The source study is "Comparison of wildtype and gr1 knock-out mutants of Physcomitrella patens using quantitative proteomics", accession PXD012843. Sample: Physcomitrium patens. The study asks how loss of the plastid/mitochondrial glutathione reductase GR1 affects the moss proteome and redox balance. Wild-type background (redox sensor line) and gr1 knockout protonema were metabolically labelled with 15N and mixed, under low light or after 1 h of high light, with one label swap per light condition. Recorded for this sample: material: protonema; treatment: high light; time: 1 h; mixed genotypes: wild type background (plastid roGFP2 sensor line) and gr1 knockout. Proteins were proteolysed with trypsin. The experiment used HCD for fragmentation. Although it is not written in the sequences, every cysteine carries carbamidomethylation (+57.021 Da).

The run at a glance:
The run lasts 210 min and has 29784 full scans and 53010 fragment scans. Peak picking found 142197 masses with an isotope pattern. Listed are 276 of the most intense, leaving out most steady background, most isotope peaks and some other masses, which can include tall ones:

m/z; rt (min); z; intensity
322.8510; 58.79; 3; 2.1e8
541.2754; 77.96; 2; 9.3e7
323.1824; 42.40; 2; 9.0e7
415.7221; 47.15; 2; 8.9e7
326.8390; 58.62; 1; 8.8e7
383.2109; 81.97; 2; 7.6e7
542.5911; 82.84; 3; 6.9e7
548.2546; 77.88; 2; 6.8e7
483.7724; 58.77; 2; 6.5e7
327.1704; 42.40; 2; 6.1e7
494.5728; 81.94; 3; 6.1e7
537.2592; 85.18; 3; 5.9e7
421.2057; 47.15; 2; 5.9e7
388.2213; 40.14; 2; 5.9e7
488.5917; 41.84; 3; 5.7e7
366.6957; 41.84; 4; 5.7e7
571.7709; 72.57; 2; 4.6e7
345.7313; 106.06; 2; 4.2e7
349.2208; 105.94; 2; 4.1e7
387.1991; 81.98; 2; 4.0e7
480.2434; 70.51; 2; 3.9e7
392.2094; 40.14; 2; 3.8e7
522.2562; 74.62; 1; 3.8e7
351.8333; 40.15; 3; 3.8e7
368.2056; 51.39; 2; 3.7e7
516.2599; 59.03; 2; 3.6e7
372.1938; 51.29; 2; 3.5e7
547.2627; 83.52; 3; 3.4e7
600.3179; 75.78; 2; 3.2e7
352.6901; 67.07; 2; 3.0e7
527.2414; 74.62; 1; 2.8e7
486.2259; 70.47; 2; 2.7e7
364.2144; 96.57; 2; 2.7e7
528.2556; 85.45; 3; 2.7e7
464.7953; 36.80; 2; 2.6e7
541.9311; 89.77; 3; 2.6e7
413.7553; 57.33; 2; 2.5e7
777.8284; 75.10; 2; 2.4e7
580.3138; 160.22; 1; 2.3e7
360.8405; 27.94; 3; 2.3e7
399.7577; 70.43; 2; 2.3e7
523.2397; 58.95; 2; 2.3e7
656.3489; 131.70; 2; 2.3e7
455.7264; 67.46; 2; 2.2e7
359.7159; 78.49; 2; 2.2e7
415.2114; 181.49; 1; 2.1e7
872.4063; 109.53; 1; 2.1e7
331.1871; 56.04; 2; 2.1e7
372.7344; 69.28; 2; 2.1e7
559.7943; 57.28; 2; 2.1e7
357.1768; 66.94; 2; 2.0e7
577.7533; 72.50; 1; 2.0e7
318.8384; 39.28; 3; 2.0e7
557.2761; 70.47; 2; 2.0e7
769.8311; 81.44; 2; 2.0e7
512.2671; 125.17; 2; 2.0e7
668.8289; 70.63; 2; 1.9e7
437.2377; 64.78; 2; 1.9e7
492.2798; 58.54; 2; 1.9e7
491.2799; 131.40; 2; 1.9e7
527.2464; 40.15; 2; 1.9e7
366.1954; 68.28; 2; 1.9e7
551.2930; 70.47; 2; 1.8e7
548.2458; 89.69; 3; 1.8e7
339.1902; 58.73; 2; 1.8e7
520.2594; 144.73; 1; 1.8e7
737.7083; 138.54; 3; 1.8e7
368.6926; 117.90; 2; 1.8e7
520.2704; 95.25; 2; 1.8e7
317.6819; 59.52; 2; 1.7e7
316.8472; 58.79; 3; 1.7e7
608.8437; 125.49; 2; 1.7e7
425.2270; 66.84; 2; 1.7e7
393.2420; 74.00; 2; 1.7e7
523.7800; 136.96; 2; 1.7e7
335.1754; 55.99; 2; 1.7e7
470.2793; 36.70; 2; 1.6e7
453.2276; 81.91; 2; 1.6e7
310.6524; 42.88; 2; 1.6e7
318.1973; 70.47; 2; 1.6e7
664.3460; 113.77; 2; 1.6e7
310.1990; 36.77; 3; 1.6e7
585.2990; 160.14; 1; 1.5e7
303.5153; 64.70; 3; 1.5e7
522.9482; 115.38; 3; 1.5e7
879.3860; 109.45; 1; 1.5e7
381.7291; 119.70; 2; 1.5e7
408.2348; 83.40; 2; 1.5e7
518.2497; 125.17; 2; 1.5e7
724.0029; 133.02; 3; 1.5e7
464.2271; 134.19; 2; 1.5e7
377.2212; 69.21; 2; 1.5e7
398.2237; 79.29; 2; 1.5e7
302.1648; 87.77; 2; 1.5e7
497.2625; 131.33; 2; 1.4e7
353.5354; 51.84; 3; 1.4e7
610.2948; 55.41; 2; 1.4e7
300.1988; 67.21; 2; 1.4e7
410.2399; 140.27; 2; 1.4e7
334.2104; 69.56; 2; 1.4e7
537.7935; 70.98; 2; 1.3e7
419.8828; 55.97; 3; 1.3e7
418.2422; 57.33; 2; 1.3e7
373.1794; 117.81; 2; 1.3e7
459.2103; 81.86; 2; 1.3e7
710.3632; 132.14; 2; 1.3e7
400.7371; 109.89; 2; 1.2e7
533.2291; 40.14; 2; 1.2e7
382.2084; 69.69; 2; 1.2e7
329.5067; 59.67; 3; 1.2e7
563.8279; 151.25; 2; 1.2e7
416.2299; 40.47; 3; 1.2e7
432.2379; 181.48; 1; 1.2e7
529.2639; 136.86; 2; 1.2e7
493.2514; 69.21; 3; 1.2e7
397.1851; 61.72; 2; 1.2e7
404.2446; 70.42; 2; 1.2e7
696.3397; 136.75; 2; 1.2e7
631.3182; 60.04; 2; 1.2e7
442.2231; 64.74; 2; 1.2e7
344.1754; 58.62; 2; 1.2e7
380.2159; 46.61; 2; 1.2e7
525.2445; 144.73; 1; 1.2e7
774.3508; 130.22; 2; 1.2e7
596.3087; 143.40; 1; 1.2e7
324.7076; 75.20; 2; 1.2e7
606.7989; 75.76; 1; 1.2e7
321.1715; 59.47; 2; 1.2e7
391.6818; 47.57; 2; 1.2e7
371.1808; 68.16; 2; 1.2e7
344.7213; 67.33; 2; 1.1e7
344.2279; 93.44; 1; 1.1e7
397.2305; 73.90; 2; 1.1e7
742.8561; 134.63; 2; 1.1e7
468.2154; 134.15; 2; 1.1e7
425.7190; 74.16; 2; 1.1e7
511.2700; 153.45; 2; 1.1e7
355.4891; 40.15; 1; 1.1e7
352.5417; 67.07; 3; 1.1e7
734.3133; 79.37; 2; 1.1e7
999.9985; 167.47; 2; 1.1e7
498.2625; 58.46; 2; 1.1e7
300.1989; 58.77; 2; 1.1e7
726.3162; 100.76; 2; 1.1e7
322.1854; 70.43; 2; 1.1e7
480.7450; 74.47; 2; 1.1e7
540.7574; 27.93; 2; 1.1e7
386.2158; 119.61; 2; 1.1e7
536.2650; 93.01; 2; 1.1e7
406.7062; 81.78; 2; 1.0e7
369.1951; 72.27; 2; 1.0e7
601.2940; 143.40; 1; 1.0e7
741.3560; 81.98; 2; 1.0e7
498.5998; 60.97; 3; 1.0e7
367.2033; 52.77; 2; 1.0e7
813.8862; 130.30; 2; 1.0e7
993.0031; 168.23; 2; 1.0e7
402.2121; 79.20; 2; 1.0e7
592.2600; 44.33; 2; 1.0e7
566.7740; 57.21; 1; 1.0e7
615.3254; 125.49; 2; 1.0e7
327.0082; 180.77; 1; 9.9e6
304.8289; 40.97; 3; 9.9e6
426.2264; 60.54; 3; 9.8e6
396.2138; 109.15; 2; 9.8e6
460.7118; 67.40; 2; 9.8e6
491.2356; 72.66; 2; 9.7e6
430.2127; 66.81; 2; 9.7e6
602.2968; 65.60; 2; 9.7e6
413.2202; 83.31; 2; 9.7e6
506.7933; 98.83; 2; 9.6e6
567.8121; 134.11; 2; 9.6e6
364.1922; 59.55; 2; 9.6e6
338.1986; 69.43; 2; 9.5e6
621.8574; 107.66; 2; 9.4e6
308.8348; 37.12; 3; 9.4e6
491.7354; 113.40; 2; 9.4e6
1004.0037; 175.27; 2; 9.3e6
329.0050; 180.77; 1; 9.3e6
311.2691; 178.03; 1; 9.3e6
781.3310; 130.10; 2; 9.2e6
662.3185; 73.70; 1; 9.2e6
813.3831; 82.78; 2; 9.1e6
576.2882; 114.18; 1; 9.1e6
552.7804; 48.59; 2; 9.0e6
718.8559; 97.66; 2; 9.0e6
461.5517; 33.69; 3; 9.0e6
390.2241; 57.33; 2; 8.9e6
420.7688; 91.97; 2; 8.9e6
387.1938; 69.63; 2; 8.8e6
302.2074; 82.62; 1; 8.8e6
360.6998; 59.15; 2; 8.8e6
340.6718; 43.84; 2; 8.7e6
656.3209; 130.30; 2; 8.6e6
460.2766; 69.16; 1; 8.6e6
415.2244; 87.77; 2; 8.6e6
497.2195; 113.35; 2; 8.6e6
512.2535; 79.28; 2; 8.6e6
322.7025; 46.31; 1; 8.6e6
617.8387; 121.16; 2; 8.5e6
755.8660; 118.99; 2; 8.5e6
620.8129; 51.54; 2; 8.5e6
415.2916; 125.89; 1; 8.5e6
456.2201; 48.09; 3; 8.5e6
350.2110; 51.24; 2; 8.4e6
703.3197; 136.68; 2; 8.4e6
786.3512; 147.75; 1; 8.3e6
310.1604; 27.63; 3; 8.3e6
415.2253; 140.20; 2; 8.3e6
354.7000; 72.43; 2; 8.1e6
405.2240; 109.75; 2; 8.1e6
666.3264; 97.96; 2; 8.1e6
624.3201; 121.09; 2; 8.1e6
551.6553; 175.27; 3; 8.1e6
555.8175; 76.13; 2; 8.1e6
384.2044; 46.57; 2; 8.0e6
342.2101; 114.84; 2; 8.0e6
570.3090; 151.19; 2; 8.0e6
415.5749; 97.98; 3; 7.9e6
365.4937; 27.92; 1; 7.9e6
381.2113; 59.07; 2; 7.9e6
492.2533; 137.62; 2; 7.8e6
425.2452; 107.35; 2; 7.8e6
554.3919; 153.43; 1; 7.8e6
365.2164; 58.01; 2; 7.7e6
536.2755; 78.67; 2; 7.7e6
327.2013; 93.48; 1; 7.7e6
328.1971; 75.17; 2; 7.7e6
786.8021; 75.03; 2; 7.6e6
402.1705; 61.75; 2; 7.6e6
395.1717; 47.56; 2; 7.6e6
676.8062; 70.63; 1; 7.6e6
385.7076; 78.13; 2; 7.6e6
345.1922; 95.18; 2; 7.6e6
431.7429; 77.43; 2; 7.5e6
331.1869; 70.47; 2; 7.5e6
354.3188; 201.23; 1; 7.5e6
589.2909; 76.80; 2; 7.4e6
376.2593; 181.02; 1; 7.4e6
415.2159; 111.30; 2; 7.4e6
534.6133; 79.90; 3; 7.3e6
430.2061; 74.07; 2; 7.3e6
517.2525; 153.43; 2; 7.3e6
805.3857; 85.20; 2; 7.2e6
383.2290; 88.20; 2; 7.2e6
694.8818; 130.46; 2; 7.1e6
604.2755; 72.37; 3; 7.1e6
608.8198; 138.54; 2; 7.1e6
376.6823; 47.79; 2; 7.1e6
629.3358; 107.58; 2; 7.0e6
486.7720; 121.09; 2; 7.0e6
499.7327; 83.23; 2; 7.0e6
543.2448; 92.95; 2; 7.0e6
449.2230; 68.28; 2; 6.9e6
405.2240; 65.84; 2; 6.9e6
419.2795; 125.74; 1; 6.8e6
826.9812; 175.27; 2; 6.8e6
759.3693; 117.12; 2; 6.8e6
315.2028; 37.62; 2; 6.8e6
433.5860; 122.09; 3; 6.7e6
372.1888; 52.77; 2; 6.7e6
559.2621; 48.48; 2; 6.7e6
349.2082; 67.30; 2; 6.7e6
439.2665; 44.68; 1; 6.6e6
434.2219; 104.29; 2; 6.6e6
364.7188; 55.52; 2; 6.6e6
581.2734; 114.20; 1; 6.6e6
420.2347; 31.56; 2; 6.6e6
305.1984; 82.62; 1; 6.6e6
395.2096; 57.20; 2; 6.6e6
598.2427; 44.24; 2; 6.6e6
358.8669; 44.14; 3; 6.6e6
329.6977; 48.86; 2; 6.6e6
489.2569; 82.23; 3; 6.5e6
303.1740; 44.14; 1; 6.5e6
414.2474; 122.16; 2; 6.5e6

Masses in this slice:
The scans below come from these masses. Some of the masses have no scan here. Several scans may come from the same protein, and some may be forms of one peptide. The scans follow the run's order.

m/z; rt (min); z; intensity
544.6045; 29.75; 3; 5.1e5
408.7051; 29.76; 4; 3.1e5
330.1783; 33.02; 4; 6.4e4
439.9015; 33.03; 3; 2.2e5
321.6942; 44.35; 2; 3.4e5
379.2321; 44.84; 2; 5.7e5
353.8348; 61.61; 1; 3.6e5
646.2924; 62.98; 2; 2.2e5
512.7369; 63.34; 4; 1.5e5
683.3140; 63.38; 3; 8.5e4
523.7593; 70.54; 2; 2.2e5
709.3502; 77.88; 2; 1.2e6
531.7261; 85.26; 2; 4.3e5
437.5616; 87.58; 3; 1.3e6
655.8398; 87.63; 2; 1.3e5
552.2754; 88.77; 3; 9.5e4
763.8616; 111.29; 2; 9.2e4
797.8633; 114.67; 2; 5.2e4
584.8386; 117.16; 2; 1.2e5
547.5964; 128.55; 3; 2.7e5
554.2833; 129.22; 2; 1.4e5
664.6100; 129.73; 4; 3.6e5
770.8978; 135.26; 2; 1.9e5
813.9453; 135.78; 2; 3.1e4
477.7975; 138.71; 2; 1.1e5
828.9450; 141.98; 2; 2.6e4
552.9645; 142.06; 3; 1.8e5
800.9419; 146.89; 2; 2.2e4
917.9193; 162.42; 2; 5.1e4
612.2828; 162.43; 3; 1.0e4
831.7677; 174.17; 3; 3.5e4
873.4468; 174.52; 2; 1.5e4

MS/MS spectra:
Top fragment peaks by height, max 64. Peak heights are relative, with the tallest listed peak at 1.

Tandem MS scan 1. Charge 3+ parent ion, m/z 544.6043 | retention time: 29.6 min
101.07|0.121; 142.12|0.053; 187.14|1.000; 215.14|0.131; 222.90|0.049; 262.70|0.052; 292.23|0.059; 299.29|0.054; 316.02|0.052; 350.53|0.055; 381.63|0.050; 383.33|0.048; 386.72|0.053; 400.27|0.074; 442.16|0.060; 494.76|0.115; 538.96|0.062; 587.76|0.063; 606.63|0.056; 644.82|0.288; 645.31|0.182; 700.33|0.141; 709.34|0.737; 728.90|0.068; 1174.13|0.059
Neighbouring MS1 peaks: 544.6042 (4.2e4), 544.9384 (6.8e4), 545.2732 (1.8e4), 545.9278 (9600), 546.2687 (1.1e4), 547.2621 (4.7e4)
Plausible peptides:
1) TIEGQDTDRTDRPK, probability 90%
Annotated peaks: Imm-Q 101.07 | a2 187.14 | b2 215.14 | y6^2 386.72 | y3 400.27 | y8^2 494.76 | y11^2 644.82 | y12-18^2 700.33 | y12^2 709.34

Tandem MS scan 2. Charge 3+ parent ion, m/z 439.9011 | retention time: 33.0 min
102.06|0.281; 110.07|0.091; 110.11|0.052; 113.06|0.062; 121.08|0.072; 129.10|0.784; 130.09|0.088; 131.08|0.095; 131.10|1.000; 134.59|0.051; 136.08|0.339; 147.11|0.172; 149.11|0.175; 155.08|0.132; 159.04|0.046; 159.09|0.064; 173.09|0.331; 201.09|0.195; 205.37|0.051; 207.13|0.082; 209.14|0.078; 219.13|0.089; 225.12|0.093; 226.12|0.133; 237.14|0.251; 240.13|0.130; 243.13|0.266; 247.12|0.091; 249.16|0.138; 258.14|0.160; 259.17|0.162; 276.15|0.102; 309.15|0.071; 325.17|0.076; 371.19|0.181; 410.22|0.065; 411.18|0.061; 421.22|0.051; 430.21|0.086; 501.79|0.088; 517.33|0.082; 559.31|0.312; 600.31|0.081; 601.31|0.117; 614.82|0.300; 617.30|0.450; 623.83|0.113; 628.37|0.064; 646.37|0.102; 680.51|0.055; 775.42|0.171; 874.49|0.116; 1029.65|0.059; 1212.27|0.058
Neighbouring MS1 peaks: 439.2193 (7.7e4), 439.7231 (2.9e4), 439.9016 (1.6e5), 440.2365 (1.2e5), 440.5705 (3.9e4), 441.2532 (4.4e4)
Plausible peptides:
1) AEDKVEELKEK, probability 99%
Annotated peaks: Imm-E 102.06 | y1-18 129.10 | y1-17 130.09 | y1 147.11 | a2 173.09 | b2 201.09 | y2-18 258.14 | y4^2 259.17 | y2 276.15 | y8^2 501.79 | y4 517.33 | y9^2 559.31 | y10-18^2 614.82 | y10^2 623.83 | y5-18 628.37 | y5 646.37 | y6 775.42 | y7 874.49

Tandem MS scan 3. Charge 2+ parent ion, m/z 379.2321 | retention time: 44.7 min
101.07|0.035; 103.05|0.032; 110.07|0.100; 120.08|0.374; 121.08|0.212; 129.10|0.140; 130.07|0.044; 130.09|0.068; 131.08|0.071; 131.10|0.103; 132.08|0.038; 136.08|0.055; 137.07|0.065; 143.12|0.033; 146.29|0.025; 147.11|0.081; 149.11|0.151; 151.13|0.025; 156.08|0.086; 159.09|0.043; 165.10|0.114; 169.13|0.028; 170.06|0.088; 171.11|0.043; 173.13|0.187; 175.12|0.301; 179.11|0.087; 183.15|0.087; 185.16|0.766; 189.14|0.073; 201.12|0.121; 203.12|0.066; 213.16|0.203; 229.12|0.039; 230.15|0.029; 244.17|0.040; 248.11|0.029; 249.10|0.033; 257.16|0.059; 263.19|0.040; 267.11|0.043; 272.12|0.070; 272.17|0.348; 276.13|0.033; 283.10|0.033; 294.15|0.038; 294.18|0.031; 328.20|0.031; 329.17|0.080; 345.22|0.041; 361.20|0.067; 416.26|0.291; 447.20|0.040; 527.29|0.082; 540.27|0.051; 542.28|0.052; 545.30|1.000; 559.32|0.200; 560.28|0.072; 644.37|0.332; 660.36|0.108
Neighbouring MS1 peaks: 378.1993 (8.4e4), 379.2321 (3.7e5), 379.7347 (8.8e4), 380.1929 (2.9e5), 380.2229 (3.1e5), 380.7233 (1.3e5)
Plausible peptides:
1) IVEAAVR, probability 85%
2) another sequence or form, probability 15%
Annotated peaks: internal-AV-28 143.12 | internal-AV 171.11 | y1 175.12 | a2 185.16 | internal-VE-28 201.12 | b2 213.16 | internal-VE 229.12 | y2-17 257.16 | internal-EAA 272.12 | y3-17 328.20 | y3 345.22 | y4 416.26 | y5-18 527.29 | y5 545.30 | y6 644.37

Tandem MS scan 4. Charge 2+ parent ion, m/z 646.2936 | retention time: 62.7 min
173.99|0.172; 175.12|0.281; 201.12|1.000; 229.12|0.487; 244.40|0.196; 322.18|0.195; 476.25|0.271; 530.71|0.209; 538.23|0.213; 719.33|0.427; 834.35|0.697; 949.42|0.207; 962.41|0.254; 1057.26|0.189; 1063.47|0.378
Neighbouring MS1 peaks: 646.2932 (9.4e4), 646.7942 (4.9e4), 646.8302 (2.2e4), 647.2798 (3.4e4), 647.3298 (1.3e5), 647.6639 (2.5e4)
Plausible peptides:
1) DLTQDDQDSVR, probability 99%
Annotated peaks: y1 175.12 | a2 201.12 | b2 229.12 | y4 476.25 | y6 719.33 | y7 834.35 | y8 962.41 | y9 1063.47

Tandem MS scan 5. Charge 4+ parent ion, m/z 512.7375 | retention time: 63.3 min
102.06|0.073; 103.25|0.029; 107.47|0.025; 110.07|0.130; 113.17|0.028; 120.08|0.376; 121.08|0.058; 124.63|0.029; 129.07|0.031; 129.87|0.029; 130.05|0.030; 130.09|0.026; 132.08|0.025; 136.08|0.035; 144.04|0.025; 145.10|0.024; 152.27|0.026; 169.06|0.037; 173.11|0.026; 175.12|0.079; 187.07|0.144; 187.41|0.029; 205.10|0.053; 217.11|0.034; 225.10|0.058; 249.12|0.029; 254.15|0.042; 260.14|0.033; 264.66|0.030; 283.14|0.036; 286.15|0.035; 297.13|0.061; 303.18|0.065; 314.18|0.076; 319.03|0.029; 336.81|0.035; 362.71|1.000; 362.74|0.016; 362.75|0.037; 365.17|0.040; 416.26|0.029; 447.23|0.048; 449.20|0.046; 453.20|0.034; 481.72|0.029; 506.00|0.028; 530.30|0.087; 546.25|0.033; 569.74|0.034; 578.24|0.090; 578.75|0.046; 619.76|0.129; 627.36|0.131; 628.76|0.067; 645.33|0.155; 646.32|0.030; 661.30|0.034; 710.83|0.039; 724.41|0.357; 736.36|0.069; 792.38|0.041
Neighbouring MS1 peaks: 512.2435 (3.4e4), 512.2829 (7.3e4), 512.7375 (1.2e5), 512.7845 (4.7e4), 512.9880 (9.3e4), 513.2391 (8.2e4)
Plausible peptides:
1) HSGRPGGM(+15.99)TEETFDNLQR, probability 98%
Annotated peaks: Imm-E 102.06 | Imm-H 110.07 | Imm-F 120.08 | y1 175.12 | b7^3 217.11 | b2 225.10 | y2-17 286.15 | y2 303.18 | y3 416.26 | y7^2 447.23 | b9^2 449.20 | y4 530.30 | b11-17^2 569.74 | b11^2 578.24 | b12-18^2 619.76 | b12^2 628.76 | y5 645.33

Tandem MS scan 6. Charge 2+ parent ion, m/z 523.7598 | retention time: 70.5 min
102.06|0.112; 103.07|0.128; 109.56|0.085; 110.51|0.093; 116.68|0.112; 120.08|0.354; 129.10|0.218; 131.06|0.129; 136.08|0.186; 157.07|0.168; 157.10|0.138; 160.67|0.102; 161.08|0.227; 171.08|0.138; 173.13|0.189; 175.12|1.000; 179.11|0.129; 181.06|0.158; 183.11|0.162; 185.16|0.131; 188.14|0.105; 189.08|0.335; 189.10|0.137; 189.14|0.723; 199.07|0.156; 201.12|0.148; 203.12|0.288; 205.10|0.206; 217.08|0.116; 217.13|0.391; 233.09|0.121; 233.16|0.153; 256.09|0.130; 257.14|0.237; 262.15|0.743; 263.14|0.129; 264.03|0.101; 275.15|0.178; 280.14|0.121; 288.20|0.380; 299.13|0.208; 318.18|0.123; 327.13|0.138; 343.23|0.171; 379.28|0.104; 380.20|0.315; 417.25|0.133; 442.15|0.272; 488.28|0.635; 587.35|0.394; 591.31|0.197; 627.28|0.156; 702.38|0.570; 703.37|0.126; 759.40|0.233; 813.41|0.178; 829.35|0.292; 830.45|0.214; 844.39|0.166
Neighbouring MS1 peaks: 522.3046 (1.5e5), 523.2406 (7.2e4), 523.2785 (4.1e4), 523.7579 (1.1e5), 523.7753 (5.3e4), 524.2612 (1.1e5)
Plausible peptides:
1) ESGADVAELR, probability 99%
Annotated peaks: a1 102.06 | y1 175.12 | b2-18 199.07 | b2 217.08 | b3-18 256.09 | y2 288.20 | b4-18 327.13 | y3 417.25 | b5-18 442.15 | y4 488.28 | y5 587.35 | y6 702.38 | y8-17 813.41 | y8 830.45

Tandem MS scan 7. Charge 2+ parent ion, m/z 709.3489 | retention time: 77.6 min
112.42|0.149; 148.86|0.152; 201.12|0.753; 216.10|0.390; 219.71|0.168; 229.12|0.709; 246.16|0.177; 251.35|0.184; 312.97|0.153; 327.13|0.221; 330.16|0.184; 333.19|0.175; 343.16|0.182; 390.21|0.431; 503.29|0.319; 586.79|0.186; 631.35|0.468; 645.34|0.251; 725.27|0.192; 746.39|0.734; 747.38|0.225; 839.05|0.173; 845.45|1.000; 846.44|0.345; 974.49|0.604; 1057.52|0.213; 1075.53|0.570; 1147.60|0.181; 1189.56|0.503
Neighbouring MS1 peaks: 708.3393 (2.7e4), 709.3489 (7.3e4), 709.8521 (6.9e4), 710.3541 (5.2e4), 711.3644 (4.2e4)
Plausible peptides:
1) VENTEVDQLGSAR, probability 99%
Annotated peaks: a2 201.12 | internal-NT 216.10 | b2 229.12 | y2 246.16 | y3 333.19 | b3 343.16 | y4 390.21 | y5 503.29 | y11-17^2 586.79 | y6 631.35 | y7 746.39 | y8 845.45 | y9 974.49 | y10-18 1057.52 | y10 1075.53 | y11 1189.56

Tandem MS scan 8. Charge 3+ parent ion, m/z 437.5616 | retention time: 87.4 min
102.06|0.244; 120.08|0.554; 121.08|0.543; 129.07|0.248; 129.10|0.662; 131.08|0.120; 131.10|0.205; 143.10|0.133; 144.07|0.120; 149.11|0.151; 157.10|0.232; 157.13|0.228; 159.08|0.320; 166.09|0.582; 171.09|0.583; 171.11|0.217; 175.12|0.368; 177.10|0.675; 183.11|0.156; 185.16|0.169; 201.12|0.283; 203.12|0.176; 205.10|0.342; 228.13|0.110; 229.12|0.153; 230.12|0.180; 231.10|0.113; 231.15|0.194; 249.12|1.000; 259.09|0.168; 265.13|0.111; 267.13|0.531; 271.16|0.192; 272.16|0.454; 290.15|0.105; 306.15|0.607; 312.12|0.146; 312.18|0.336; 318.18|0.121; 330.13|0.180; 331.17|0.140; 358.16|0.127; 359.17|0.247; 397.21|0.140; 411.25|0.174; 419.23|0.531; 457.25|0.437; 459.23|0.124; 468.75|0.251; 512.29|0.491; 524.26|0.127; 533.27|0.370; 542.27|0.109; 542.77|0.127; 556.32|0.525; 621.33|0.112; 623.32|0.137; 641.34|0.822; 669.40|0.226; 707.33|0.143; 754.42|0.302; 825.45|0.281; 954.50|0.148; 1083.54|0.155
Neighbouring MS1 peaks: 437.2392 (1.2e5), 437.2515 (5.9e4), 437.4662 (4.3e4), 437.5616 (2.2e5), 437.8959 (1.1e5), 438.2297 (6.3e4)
Plausible peptides:
1) AGVEEAIETVHR, probability 99%
Annotated peaks: Imm-E 102.06 | b2 129.07 | y1 175.12 | b3 228.13 | internal-EEA-18 312.12 | y2 312.18 | internal-EEA 330.13 | internal-VEE 358.16 | y3 411.25 | y8-18^2 468.75 | y4 512.29 | y9-18^2 533.27 | y9^2 542.27 | y9^2 13C 542.77 | y5-18 623.32 | y5 641.34 | y6 754.42 | y7 825.45 | y8 954.50 | y9 1083.54

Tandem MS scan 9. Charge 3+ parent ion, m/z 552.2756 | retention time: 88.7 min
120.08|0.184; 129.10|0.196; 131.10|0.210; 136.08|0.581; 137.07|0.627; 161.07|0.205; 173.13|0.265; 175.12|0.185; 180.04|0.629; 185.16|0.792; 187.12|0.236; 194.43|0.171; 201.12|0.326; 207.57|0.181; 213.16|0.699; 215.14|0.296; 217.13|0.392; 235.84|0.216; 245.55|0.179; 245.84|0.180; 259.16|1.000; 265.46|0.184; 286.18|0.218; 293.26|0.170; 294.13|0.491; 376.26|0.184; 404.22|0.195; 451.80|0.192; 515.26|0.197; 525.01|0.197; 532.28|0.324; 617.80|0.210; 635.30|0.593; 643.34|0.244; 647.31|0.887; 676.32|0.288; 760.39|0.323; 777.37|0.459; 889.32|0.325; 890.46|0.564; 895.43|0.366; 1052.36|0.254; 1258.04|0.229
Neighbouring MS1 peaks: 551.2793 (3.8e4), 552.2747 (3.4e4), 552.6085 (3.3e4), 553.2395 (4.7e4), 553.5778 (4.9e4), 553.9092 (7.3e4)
Plausible peptides:
1) KVDYEPYIDQQTR, probability 99%
Annotated peaks: Imm-Y 136.08 | y1 175.12 | y3 404.22 | y4-17 515.26 | y4 532.28 | b5 635.30 | y5 647.31 | y6 760.39 | b7 895.43

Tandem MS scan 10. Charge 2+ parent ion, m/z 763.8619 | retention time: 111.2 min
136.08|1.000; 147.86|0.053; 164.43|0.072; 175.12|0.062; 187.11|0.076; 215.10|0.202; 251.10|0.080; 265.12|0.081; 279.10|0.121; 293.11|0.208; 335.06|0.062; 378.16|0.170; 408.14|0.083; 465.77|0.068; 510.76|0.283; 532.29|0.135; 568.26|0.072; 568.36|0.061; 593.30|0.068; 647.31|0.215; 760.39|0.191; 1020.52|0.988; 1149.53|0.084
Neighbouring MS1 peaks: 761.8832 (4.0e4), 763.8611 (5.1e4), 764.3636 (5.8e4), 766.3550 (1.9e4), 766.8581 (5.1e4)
Relative to scan 9, this peptide measures about 128.10 Da lighter. Shared peaks include scan 9's y1, y4, y5 and y6.
Plausible peptides:
1) VDYEPYIDQQTR, probability 99%
Annotated peaks: Imm-Y 136.08 | y1 175.12 | a2 187.11 | b2 215.10 | internal-DY-28 251.10 | internal-YE-28 265.12 | internal-DY 279.10 | internal-YE 293.11 | b3 378.16 | internal-DYE 408.14 | y8^2 510.76 | y4 532.29 | y5 647.31 | y6 760.39 | y8 1020.52 | y9 1149.53

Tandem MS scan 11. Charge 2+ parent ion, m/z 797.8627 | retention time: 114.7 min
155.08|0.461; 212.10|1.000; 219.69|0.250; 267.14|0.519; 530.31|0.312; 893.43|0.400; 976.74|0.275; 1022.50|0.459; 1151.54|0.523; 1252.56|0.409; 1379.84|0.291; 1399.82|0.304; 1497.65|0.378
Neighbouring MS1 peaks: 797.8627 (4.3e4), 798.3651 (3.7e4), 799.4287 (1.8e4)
Plausible peptides:
1) PGGMTEETFDNLQR, probability 99%
Annotated peaks: b2 155.08 | b3 212.10 | y4 530.31 | y7 893.43 | y8 1022.50 | y9 1151.54 | y10 1252.56 | y13 1497.65

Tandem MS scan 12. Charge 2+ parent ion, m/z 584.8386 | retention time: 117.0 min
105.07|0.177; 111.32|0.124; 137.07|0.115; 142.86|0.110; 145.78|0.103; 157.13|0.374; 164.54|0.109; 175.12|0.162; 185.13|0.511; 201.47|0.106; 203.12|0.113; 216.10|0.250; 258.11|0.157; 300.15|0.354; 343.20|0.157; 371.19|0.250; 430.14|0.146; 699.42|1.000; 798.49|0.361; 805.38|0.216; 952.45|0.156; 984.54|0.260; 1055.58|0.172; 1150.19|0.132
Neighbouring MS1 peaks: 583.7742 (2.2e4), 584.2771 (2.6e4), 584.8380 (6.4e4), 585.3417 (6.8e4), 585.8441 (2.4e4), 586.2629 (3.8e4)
Plausible peptides:
1) LADAVGVTLGPR, probability 99%
Annotated peaks: a2 157.13 | y1 175.12 | b2 185.13 | internal-ADA 258.11 | b3 300.15 | a4 343.20 | b4 371.19 | y7 699.42 | y8 798.49 | y10 984.54 | y11 1055.58

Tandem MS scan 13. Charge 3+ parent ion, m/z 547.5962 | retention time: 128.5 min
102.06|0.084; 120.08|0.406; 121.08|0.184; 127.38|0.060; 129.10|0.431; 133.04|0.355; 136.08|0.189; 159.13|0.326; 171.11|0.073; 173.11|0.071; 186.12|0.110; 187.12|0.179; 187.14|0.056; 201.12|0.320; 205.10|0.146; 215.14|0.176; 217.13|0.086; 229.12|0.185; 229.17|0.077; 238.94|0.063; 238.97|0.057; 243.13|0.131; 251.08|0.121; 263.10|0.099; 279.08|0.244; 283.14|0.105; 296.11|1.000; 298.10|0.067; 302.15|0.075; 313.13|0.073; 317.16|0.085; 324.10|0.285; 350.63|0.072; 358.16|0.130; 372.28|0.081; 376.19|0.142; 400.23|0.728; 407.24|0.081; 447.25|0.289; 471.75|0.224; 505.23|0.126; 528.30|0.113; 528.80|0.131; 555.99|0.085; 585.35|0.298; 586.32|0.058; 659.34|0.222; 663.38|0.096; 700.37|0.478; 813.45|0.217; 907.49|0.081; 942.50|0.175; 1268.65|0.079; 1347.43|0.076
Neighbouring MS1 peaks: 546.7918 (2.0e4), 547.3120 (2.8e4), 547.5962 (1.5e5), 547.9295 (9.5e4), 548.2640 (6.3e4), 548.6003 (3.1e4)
Plausible peptides:
1) CYFDIEIDGKPAGR, probability 99%
Annotated peaks: Imm-E 102.06 | Imm-F 120.08 | a1 133.04 | Imm-Y 136.08 | internal-GK 186.12 | internal-DI-28 201.12 | internal-IE-28 215.14 | internal-DI 229.12 | internal-IE 243.13 | internal-FD 263.10 | a2 296.11 | b2 324.10 | internal-DIE 358.16 | internal-FDI 376.19 | y4 400.23 | y8^2 407.24 | y9^2 471.75 | internal-FDIE 505.23 | y10^2 528.30 | y10^2 13C 528.80 | y6 585.35 | y12^2 659.34 | y7 700.37 | y8 813.45 | y9 942.50

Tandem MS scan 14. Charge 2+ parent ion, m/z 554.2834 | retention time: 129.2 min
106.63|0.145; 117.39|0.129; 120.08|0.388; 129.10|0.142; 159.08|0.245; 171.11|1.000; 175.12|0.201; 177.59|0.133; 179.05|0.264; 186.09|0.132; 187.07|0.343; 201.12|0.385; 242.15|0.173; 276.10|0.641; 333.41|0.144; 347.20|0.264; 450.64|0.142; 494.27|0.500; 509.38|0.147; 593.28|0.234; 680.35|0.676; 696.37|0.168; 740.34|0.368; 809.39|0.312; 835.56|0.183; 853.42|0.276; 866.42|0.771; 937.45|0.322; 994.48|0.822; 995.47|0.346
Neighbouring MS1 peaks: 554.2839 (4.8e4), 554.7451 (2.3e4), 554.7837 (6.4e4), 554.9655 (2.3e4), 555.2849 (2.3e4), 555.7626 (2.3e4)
Plausible peptides:
1) LGAGEWFTAR, probability 99%
Annotated peaks: Imm-F 120.08 | internal-GE-28 159.08 | b2 171.11 | y1 175.12 | internal-GAG 186.09 | internal-GE 187.07 | b3 242.15 | y3 347.20 | y4 494.27 | y5 680.35 | y6 809.39 | y7 866.42 | y8 937.45 | y9 994.48
Looks chimeric with: DIKPQNIIFSEETK, 3+, precursor 554.63. Ions: y5 593.28 | b6 696.37 | y6 740.34 | y7 853.42

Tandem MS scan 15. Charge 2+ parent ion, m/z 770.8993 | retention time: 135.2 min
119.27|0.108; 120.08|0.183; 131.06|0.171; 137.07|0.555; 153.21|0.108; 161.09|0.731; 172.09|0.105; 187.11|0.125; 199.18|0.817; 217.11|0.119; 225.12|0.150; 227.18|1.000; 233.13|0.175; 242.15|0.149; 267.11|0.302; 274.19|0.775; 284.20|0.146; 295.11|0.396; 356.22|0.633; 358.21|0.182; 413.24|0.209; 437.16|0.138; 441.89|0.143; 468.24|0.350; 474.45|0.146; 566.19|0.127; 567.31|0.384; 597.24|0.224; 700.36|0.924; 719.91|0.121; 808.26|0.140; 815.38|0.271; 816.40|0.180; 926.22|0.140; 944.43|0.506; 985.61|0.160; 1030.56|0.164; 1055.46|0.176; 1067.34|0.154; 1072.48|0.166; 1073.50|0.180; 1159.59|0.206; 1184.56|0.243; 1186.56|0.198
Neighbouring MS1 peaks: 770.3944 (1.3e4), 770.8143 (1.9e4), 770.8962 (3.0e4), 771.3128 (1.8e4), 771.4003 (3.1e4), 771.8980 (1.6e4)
Plausible peptides:
1) LLELQEDPDVDVR, probability 99%
Annotated peaks: a2 199.18 | b2 227.18 | internal-LQ 242.15 | y2 274.19 | b3 356.22 | y6 700.36 | y7 815.38 | y8 944.43 | y9-17 1055.46 | y9 1072.48

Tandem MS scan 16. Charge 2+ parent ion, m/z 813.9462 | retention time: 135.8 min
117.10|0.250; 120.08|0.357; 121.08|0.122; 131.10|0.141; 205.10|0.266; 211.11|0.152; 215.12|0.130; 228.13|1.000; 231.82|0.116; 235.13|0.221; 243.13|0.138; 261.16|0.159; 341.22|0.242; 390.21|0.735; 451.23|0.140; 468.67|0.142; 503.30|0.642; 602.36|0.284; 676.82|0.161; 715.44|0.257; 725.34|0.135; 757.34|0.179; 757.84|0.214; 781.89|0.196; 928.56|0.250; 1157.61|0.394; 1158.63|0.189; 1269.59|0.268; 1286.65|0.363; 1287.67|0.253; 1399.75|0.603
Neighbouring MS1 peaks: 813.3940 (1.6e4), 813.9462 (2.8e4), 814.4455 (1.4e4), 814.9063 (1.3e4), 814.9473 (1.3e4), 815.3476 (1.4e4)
Plausible peptides:
1) VQLENDNVLVIGGTR, probability 99%
Annotated peaks: b2-17 211.11 | b2 228.13 | internal-LE 243.13 | b3 341.22 | y4 390.21 | y5 503.30 | y6 602.36 | y7 715.44 | y9 928.56 | y11 1157.61 | y12 1286.65 | y13 1399.75

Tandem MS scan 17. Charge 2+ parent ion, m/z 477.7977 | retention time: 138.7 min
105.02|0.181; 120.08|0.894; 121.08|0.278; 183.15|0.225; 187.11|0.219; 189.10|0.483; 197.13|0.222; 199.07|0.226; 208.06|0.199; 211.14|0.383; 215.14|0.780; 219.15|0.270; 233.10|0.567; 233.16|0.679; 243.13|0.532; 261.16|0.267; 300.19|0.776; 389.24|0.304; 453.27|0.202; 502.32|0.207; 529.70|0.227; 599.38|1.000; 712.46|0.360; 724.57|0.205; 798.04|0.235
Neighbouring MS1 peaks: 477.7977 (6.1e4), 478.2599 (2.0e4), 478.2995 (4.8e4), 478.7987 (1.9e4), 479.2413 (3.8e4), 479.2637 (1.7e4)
Plausible peptides:
1) EIIPLLEK, probability 95%
Annotated peaks: internal-IP-28 183.15 | internal-IP 211.14 | a2 215.14 | b2 243.13 | y5^2 300.19 | y3 389.24 | b4 453.27 | y4 502.32 | y5 599.38 | y6 712.46

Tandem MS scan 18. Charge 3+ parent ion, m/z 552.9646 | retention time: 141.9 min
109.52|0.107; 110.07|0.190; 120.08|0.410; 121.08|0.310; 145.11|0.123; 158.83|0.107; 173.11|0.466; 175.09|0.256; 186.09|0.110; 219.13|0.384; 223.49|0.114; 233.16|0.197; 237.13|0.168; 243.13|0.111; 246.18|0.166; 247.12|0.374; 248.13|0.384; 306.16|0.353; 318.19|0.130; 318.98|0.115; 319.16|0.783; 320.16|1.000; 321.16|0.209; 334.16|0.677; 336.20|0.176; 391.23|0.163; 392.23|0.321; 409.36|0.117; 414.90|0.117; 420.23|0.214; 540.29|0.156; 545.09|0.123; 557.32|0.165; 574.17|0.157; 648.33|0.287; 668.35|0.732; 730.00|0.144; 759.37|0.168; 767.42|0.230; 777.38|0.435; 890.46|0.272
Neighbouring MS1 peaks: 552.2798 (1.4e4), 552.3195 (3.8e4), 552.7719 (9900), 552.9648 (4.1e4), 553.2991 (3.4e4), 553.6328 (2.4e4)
Plausible peptides:
1) HVVFGQVIEGMDVVK, probability 99%
Annotated peaks: Imm-H 110.07 | Imm-F 120.08 | b2 237.13 | y2 246.18 | b3-18 318.19 | b3 336.20 | b5 540.29 | y6 648.33 | b6 668.35 | y7-18 759.37 | b7 767.42 | y7 777.38 | y8 890.46

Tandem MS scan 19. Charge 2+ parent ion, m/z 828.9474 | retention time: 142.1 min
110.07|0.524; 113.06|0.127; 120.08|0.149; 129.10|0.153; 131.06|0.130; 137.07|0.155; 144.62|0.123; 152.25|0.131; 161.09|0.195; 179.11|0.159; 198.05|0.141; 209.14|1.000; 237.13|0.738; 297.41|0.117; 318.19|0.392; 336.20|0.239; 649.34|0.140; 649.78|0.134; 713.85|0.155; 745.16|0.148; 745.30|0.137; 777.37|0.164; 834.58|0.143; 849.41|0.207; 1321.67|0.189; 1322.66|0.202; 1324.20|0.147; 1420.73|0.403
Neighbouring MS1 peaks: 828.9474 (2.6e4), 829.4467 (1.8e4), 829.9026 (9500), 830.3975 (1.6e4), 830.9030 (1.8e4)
Same neutral mass as scan 18, in a different charge state and at about the same time. Recurring here: scan 18's b2, b3 and y7.
Plausible peptides:
1) HVVFGQVIEGMDVVK, probability 60%
2) another sequence or form, probability 40%
Annotated peaks: Imm-H 110.07 | Imm-F 120.08 | y1-18 129.10 | a2 209.14 | b2 237.13 | b3-18 318.19 | b3 336.20 | y7 777.37 | y12 1321.67 | y13 1420.73

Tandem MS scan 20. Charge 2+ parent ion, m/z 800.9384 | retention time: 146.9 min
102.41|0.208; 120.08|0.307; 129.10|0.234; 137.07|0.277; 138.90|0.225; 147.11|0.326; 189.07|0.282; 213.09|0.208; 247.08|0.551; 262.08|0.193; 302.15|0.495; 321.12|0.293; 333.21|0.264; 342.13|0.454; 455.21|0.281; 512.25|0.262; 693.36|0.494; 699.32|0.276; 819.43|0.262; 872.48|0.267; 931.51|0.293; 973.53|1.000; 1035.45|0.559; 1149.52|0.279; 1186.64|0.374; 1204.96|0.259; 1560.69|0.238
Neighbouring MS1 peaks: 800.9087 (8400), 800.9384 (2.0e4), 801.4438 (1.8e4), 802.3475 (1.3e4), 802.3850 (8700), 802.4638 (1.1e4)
Plausible peptides:
1) MGLLNVTSGANPISVK, probability 90%
Annotated peaks: y1-18 129.10 | y1 147.11 | b2 189.07 | b3 302.15 | y3 333.21 | b5-17 512.25 | y9 872.48 | y10 973.53 | y12 1186.64

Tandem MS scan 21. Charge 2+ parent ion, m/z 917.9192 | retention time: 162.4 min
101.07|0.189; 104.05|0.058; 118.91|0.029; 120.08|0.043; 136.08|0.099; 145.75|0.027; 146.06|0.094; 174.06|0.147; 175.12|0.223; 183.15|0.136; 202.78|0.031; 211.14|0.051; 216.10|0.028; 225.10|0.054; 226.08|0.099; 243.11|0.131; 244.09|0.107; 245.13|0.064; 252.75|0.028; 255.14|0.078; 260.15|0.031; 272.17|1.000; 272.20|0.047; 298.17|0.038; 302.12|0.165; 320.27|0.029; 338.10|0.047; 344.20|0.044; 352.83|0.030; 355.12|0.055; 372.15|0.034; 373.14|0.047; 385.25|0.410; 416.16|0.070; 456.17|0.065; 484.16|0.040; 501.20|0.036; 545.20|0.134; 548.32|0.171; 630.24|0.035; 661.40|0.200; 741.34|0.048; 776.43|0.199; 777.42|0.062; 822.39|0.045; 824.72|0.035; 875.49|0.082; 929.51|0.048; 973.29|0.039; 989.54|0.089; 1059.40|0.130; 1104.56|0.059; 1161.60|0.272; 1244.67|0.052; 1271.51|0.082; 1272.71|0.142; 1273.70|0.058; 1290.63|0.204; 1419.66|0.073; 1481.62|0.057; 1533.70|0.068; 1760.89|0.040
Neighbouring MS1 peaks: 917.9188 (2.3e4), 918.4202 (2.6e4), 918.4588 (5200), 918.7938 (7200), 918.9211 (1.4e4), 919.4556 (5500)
Plausible peptides:
1) (+42.01)-MQNEEGDNVDLYIPR, probability 99%
Annotated peaks: Imm-Q 101.07 | Imm-M 104.05 | Imm-Y 136.08 | a1 146.06 | b1 174.06 | y1 175.12 | internal-IP-28 183.15 | internal-IP 211.14 | internal-NE-28 216.10 | internal-NE-18 226.08 | internal-QN 243.11 | internal-NE 244.09 | y2-17 255.14 | y2 272.17 | b2 302.12 | internal-NEE-18 355.12 | internal-QNE 372.15 | internal-NEE 373.14 | y3 385.25 | b3 416.16 | internal-QNEE 501.20 | b4 545.20 | y4 548.32 | y5 661.40 | y6 776.43 | y14-18^2 822.39 | y7 875.49 | y8 989.54 | b9 1059.40 | y9 1104.56 | y10 1161.60 | y11 1290.63 | y12 1419.66 | y13 1533.70

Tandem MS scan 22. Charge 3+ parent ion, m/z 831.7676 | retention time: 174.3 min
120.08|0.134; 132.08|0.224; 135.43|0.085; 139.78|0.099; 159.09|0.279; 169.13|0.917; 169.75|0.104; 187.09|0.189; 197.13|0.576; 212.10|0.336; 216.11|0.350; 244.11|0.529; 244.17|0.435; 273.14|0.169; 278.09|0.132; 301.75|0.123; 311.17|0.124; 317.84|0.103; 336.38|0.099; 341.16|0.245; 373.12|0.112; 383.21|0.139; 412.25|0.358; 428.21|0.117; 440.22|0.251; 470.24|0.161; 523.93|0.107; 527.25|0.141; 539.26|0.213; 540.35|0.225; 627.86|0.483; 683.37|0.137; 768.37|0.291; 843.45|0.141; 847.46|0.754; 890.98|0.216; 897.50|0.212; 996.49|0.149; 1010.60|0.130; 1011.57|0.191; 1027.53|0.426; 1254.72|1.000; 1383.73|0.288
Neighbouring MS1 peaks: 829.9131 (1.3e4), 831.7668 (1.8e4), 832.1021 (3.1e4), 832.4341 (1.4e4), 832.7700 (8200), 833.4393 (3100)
Plausible peptides:
1) GWPVWSSPNVEPFLDEIKPAPK, probability 99%
Annotated peaks: Imm-F 120.08 | Imm-W 159.09 | internal-PV-28 169.13 | internal-PV 197.13 | internal-PN 212.10 | a2 216.11 | b2 244.11 | y2 244.17 | internal-PNV 311.17 | b3 341.16 | internal-WPV 383.21 | y4 412.25 | internal-PVWS 470.24 | y5 540.35 | y11^2 627.86 | y12-18^2 683.37 | y15^2 847.46 | y16^2 890.98 | y8 897.50 | y9 1010.60 | y18^2 1027.53 | y11 1254.72 | y12 1383.73

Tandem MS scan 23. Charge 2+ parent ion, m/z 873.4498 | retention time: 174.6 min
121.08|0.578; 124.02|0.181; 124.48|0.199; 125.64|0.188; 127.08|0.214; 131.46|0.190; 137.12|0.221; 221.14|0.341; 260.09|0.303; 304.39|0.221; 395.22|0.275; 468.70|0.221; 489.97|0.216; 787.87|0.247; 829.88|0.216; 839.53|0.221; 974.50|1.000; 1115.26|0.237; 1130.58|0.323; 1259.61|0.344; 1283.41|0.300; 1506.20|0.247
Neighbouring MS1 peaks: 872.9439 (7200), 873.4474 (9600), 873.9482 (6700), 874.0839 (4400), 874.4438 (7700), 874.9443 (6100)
Plausible peptides:
1) GDSLIEGVPETLDMLR picked at isotope +1, probability 90%
Annotated peaks: b3 260.09 | y8 974.50 | y10 1130.58 | y11 1259.61

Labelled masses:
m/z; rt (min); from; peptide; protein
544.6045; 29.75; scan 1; TIEGQDTDRTDRPK; Peptidyl-prolyl cis-trans isomerase (A0A2K1IG64)
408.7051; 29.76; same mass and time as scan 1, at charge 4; TIEGQDTDRTDRPK; Peptidyl-prolyl cis-trans isomerase (A0A2K1IG64)
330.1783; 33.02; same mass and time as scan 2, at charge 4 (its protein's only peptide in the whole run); AEDKVEELKEK; C2 domain-containing protein (A0A7I4E3H3) (rests on one peptide)
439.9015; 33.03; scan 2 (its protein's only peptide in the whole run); AEDKVEELKEK; C2 domain-containing protein (A0A7I4E3H3) (rests on one peptide)
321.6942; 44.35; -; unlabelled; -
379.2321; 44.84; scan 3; IVEAAVR; Large ribosomal subunit protein uL13c (A0A2K1IH94)
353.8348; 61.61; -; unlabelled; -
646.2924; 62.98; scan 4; DLTQDDQDSVR; Phosphatase PP2A regulatory subunit A/Splicing factor 3B subunit 1-like HEAT repeat domain-containing protein (A9STM1)
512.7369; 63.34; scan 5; HSGRPGGM(+15.99)TEETFDNLQR; Large ribosomal subunit protein uL13c (A0A2K1IH94)
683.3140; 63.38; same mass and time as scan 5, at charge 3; HSGRPGGM(+15.99)TEETFDNLQR; Large ribosomal subunit protein uL13c (A0A2K1IH94)
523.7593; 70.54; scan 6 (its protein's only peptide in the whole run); ESGADVAELR; Shikimate dehydrogenase (A0A7I4FMC2) (rests on one peptide)
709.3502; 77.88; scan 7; VENTEVDQLGSAR; RuBisCO large subunit-binding protein subunit alpha, chloroplastic (A0A2K1IGG6)
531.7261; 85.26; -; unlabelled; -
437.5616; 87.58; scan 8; AGVEEAIETVHR; Small ribosomal subunit protein uS10 domain-containing protein (A0A2K1JDZ4)
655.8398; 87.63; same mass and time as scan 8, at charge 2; AGVEEAIETVHR; Small ribosomal subunit protein uS10 domain-containing protein (A0A2K1JDZ4)
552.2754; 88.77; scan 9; KVDYEPYIDQQTR; chlB
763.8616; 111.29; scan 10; VDYEPYIDQQTR; chlB
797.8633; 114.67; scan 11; PGGMTEETFDNLQR; Large ribosomal subunit protein uL13c (A0A2K1IH94)
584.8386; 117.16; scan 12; LADAVGVTLGPR; a variant or close relative of RuBisCO large subunit-binding protein subunit alpha, chloroplastic (A0A2K1IGG6)
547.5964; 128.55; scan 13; CYFDIEIDGKPAGR; Peptidyl-prolyl cis-trans isomerase (A0A2K1IG64)
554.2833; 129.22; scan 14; LGAGEWFTAR; Phosphatase PP2A regulatory subunit A/Splicing factor 3B subunit 1-like HEAT repeat domain-containing protein (A9STM1)
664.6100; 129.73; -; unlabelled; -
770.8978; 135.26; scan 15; LLELQEDPDVDVR; Phosphatase PP2A regulatory subunit A/Splicing factor 3B subunit 1-like HEAT repeat domain-containing protein (A9STM1)
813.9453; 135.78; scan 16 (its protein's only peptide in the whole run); VQLENDNVLVIGGTR; SHSP domain-containing protein (A9RTI7) (rests on one peptide)
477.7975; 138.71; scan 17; EIIPLLEK; a variant or close relative of RuBisCO large subunit-binding protein subunit alpha, chloroplastic (A0A2K1IGG6)
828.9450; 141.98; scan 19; HVVFGQVIEGMDVVK (uncertain); Peptidyl-prolyl cis-trans isomerase (A0A2K1IG64), if the peptide is right
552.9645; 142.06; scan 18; HVVFGQVIEGMDVVK; Peptidyl-prolyl cis-trans isomerase (A0A2K1IG64)
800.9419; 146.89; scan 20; MGLLNVTSGANPISVK; RuBisCO large subunit-binding protein subunit alpha, chloroplastic (A0A2K1IGG6)
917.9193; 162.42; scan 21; (+42.01)-MQNEEGDNVDLYIPR; 40S ribosomal protein S21 (A9TSH2)
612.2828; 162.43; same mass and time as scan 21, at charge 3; (+42.01)-MQNEEGDNVDLYIPR; 40S ribosomal protein S21 (A9TSH2)
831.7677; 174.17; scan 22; GWPVWSSPNVEPFLDEIKPAPK; glycerate dehydrogenase (A9RE03)
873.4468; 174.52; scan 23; GDSLIEGVPETLDMLR picked at isotope +1; phosphoglycolate phosphatase (A9RXK5)

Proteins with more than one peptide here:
- Scans 1, 13 and 18: 3 peptides of Peptidyl-prolyl cis-trans isomerase (LOC112276657, A0A2K1IG64). These scans cover residues 87-100 and 208-236 of its 247 residues. Scan 19 may belong here too.
- Scans 3, 5 and 11: 3 peptides of Large ribosomal subunit protein uL13c (LOC112276834, A0A2K1IH94). These scans cover residues 165-182 and 188-194 of its 239 residues.
- Scans 4, 14 and 15: 3 peptides of Phosphatase PP2A regulatory subunit A/Splicing factor 3B subunit 1-like HEAT repeat domain-containing protein (LOC112283747, A9STM1). These scans cover residues 136-145, 212-222 and 561-573 of its 589 residues.
- Scans 7, 12, 17 and 20: 4 peptides of RuBisCO large subunit-binding protein subunit alpha, chloroplastic (LOC112277020, A0A2K1IGG6) or of its close relatives.
- Scans 9 and 10: 2 peptides of Light-independent protochlorophyllide reductase subunit B (chlB, Q6YXN5). These scans cover residues 271-283 of its 510 residues.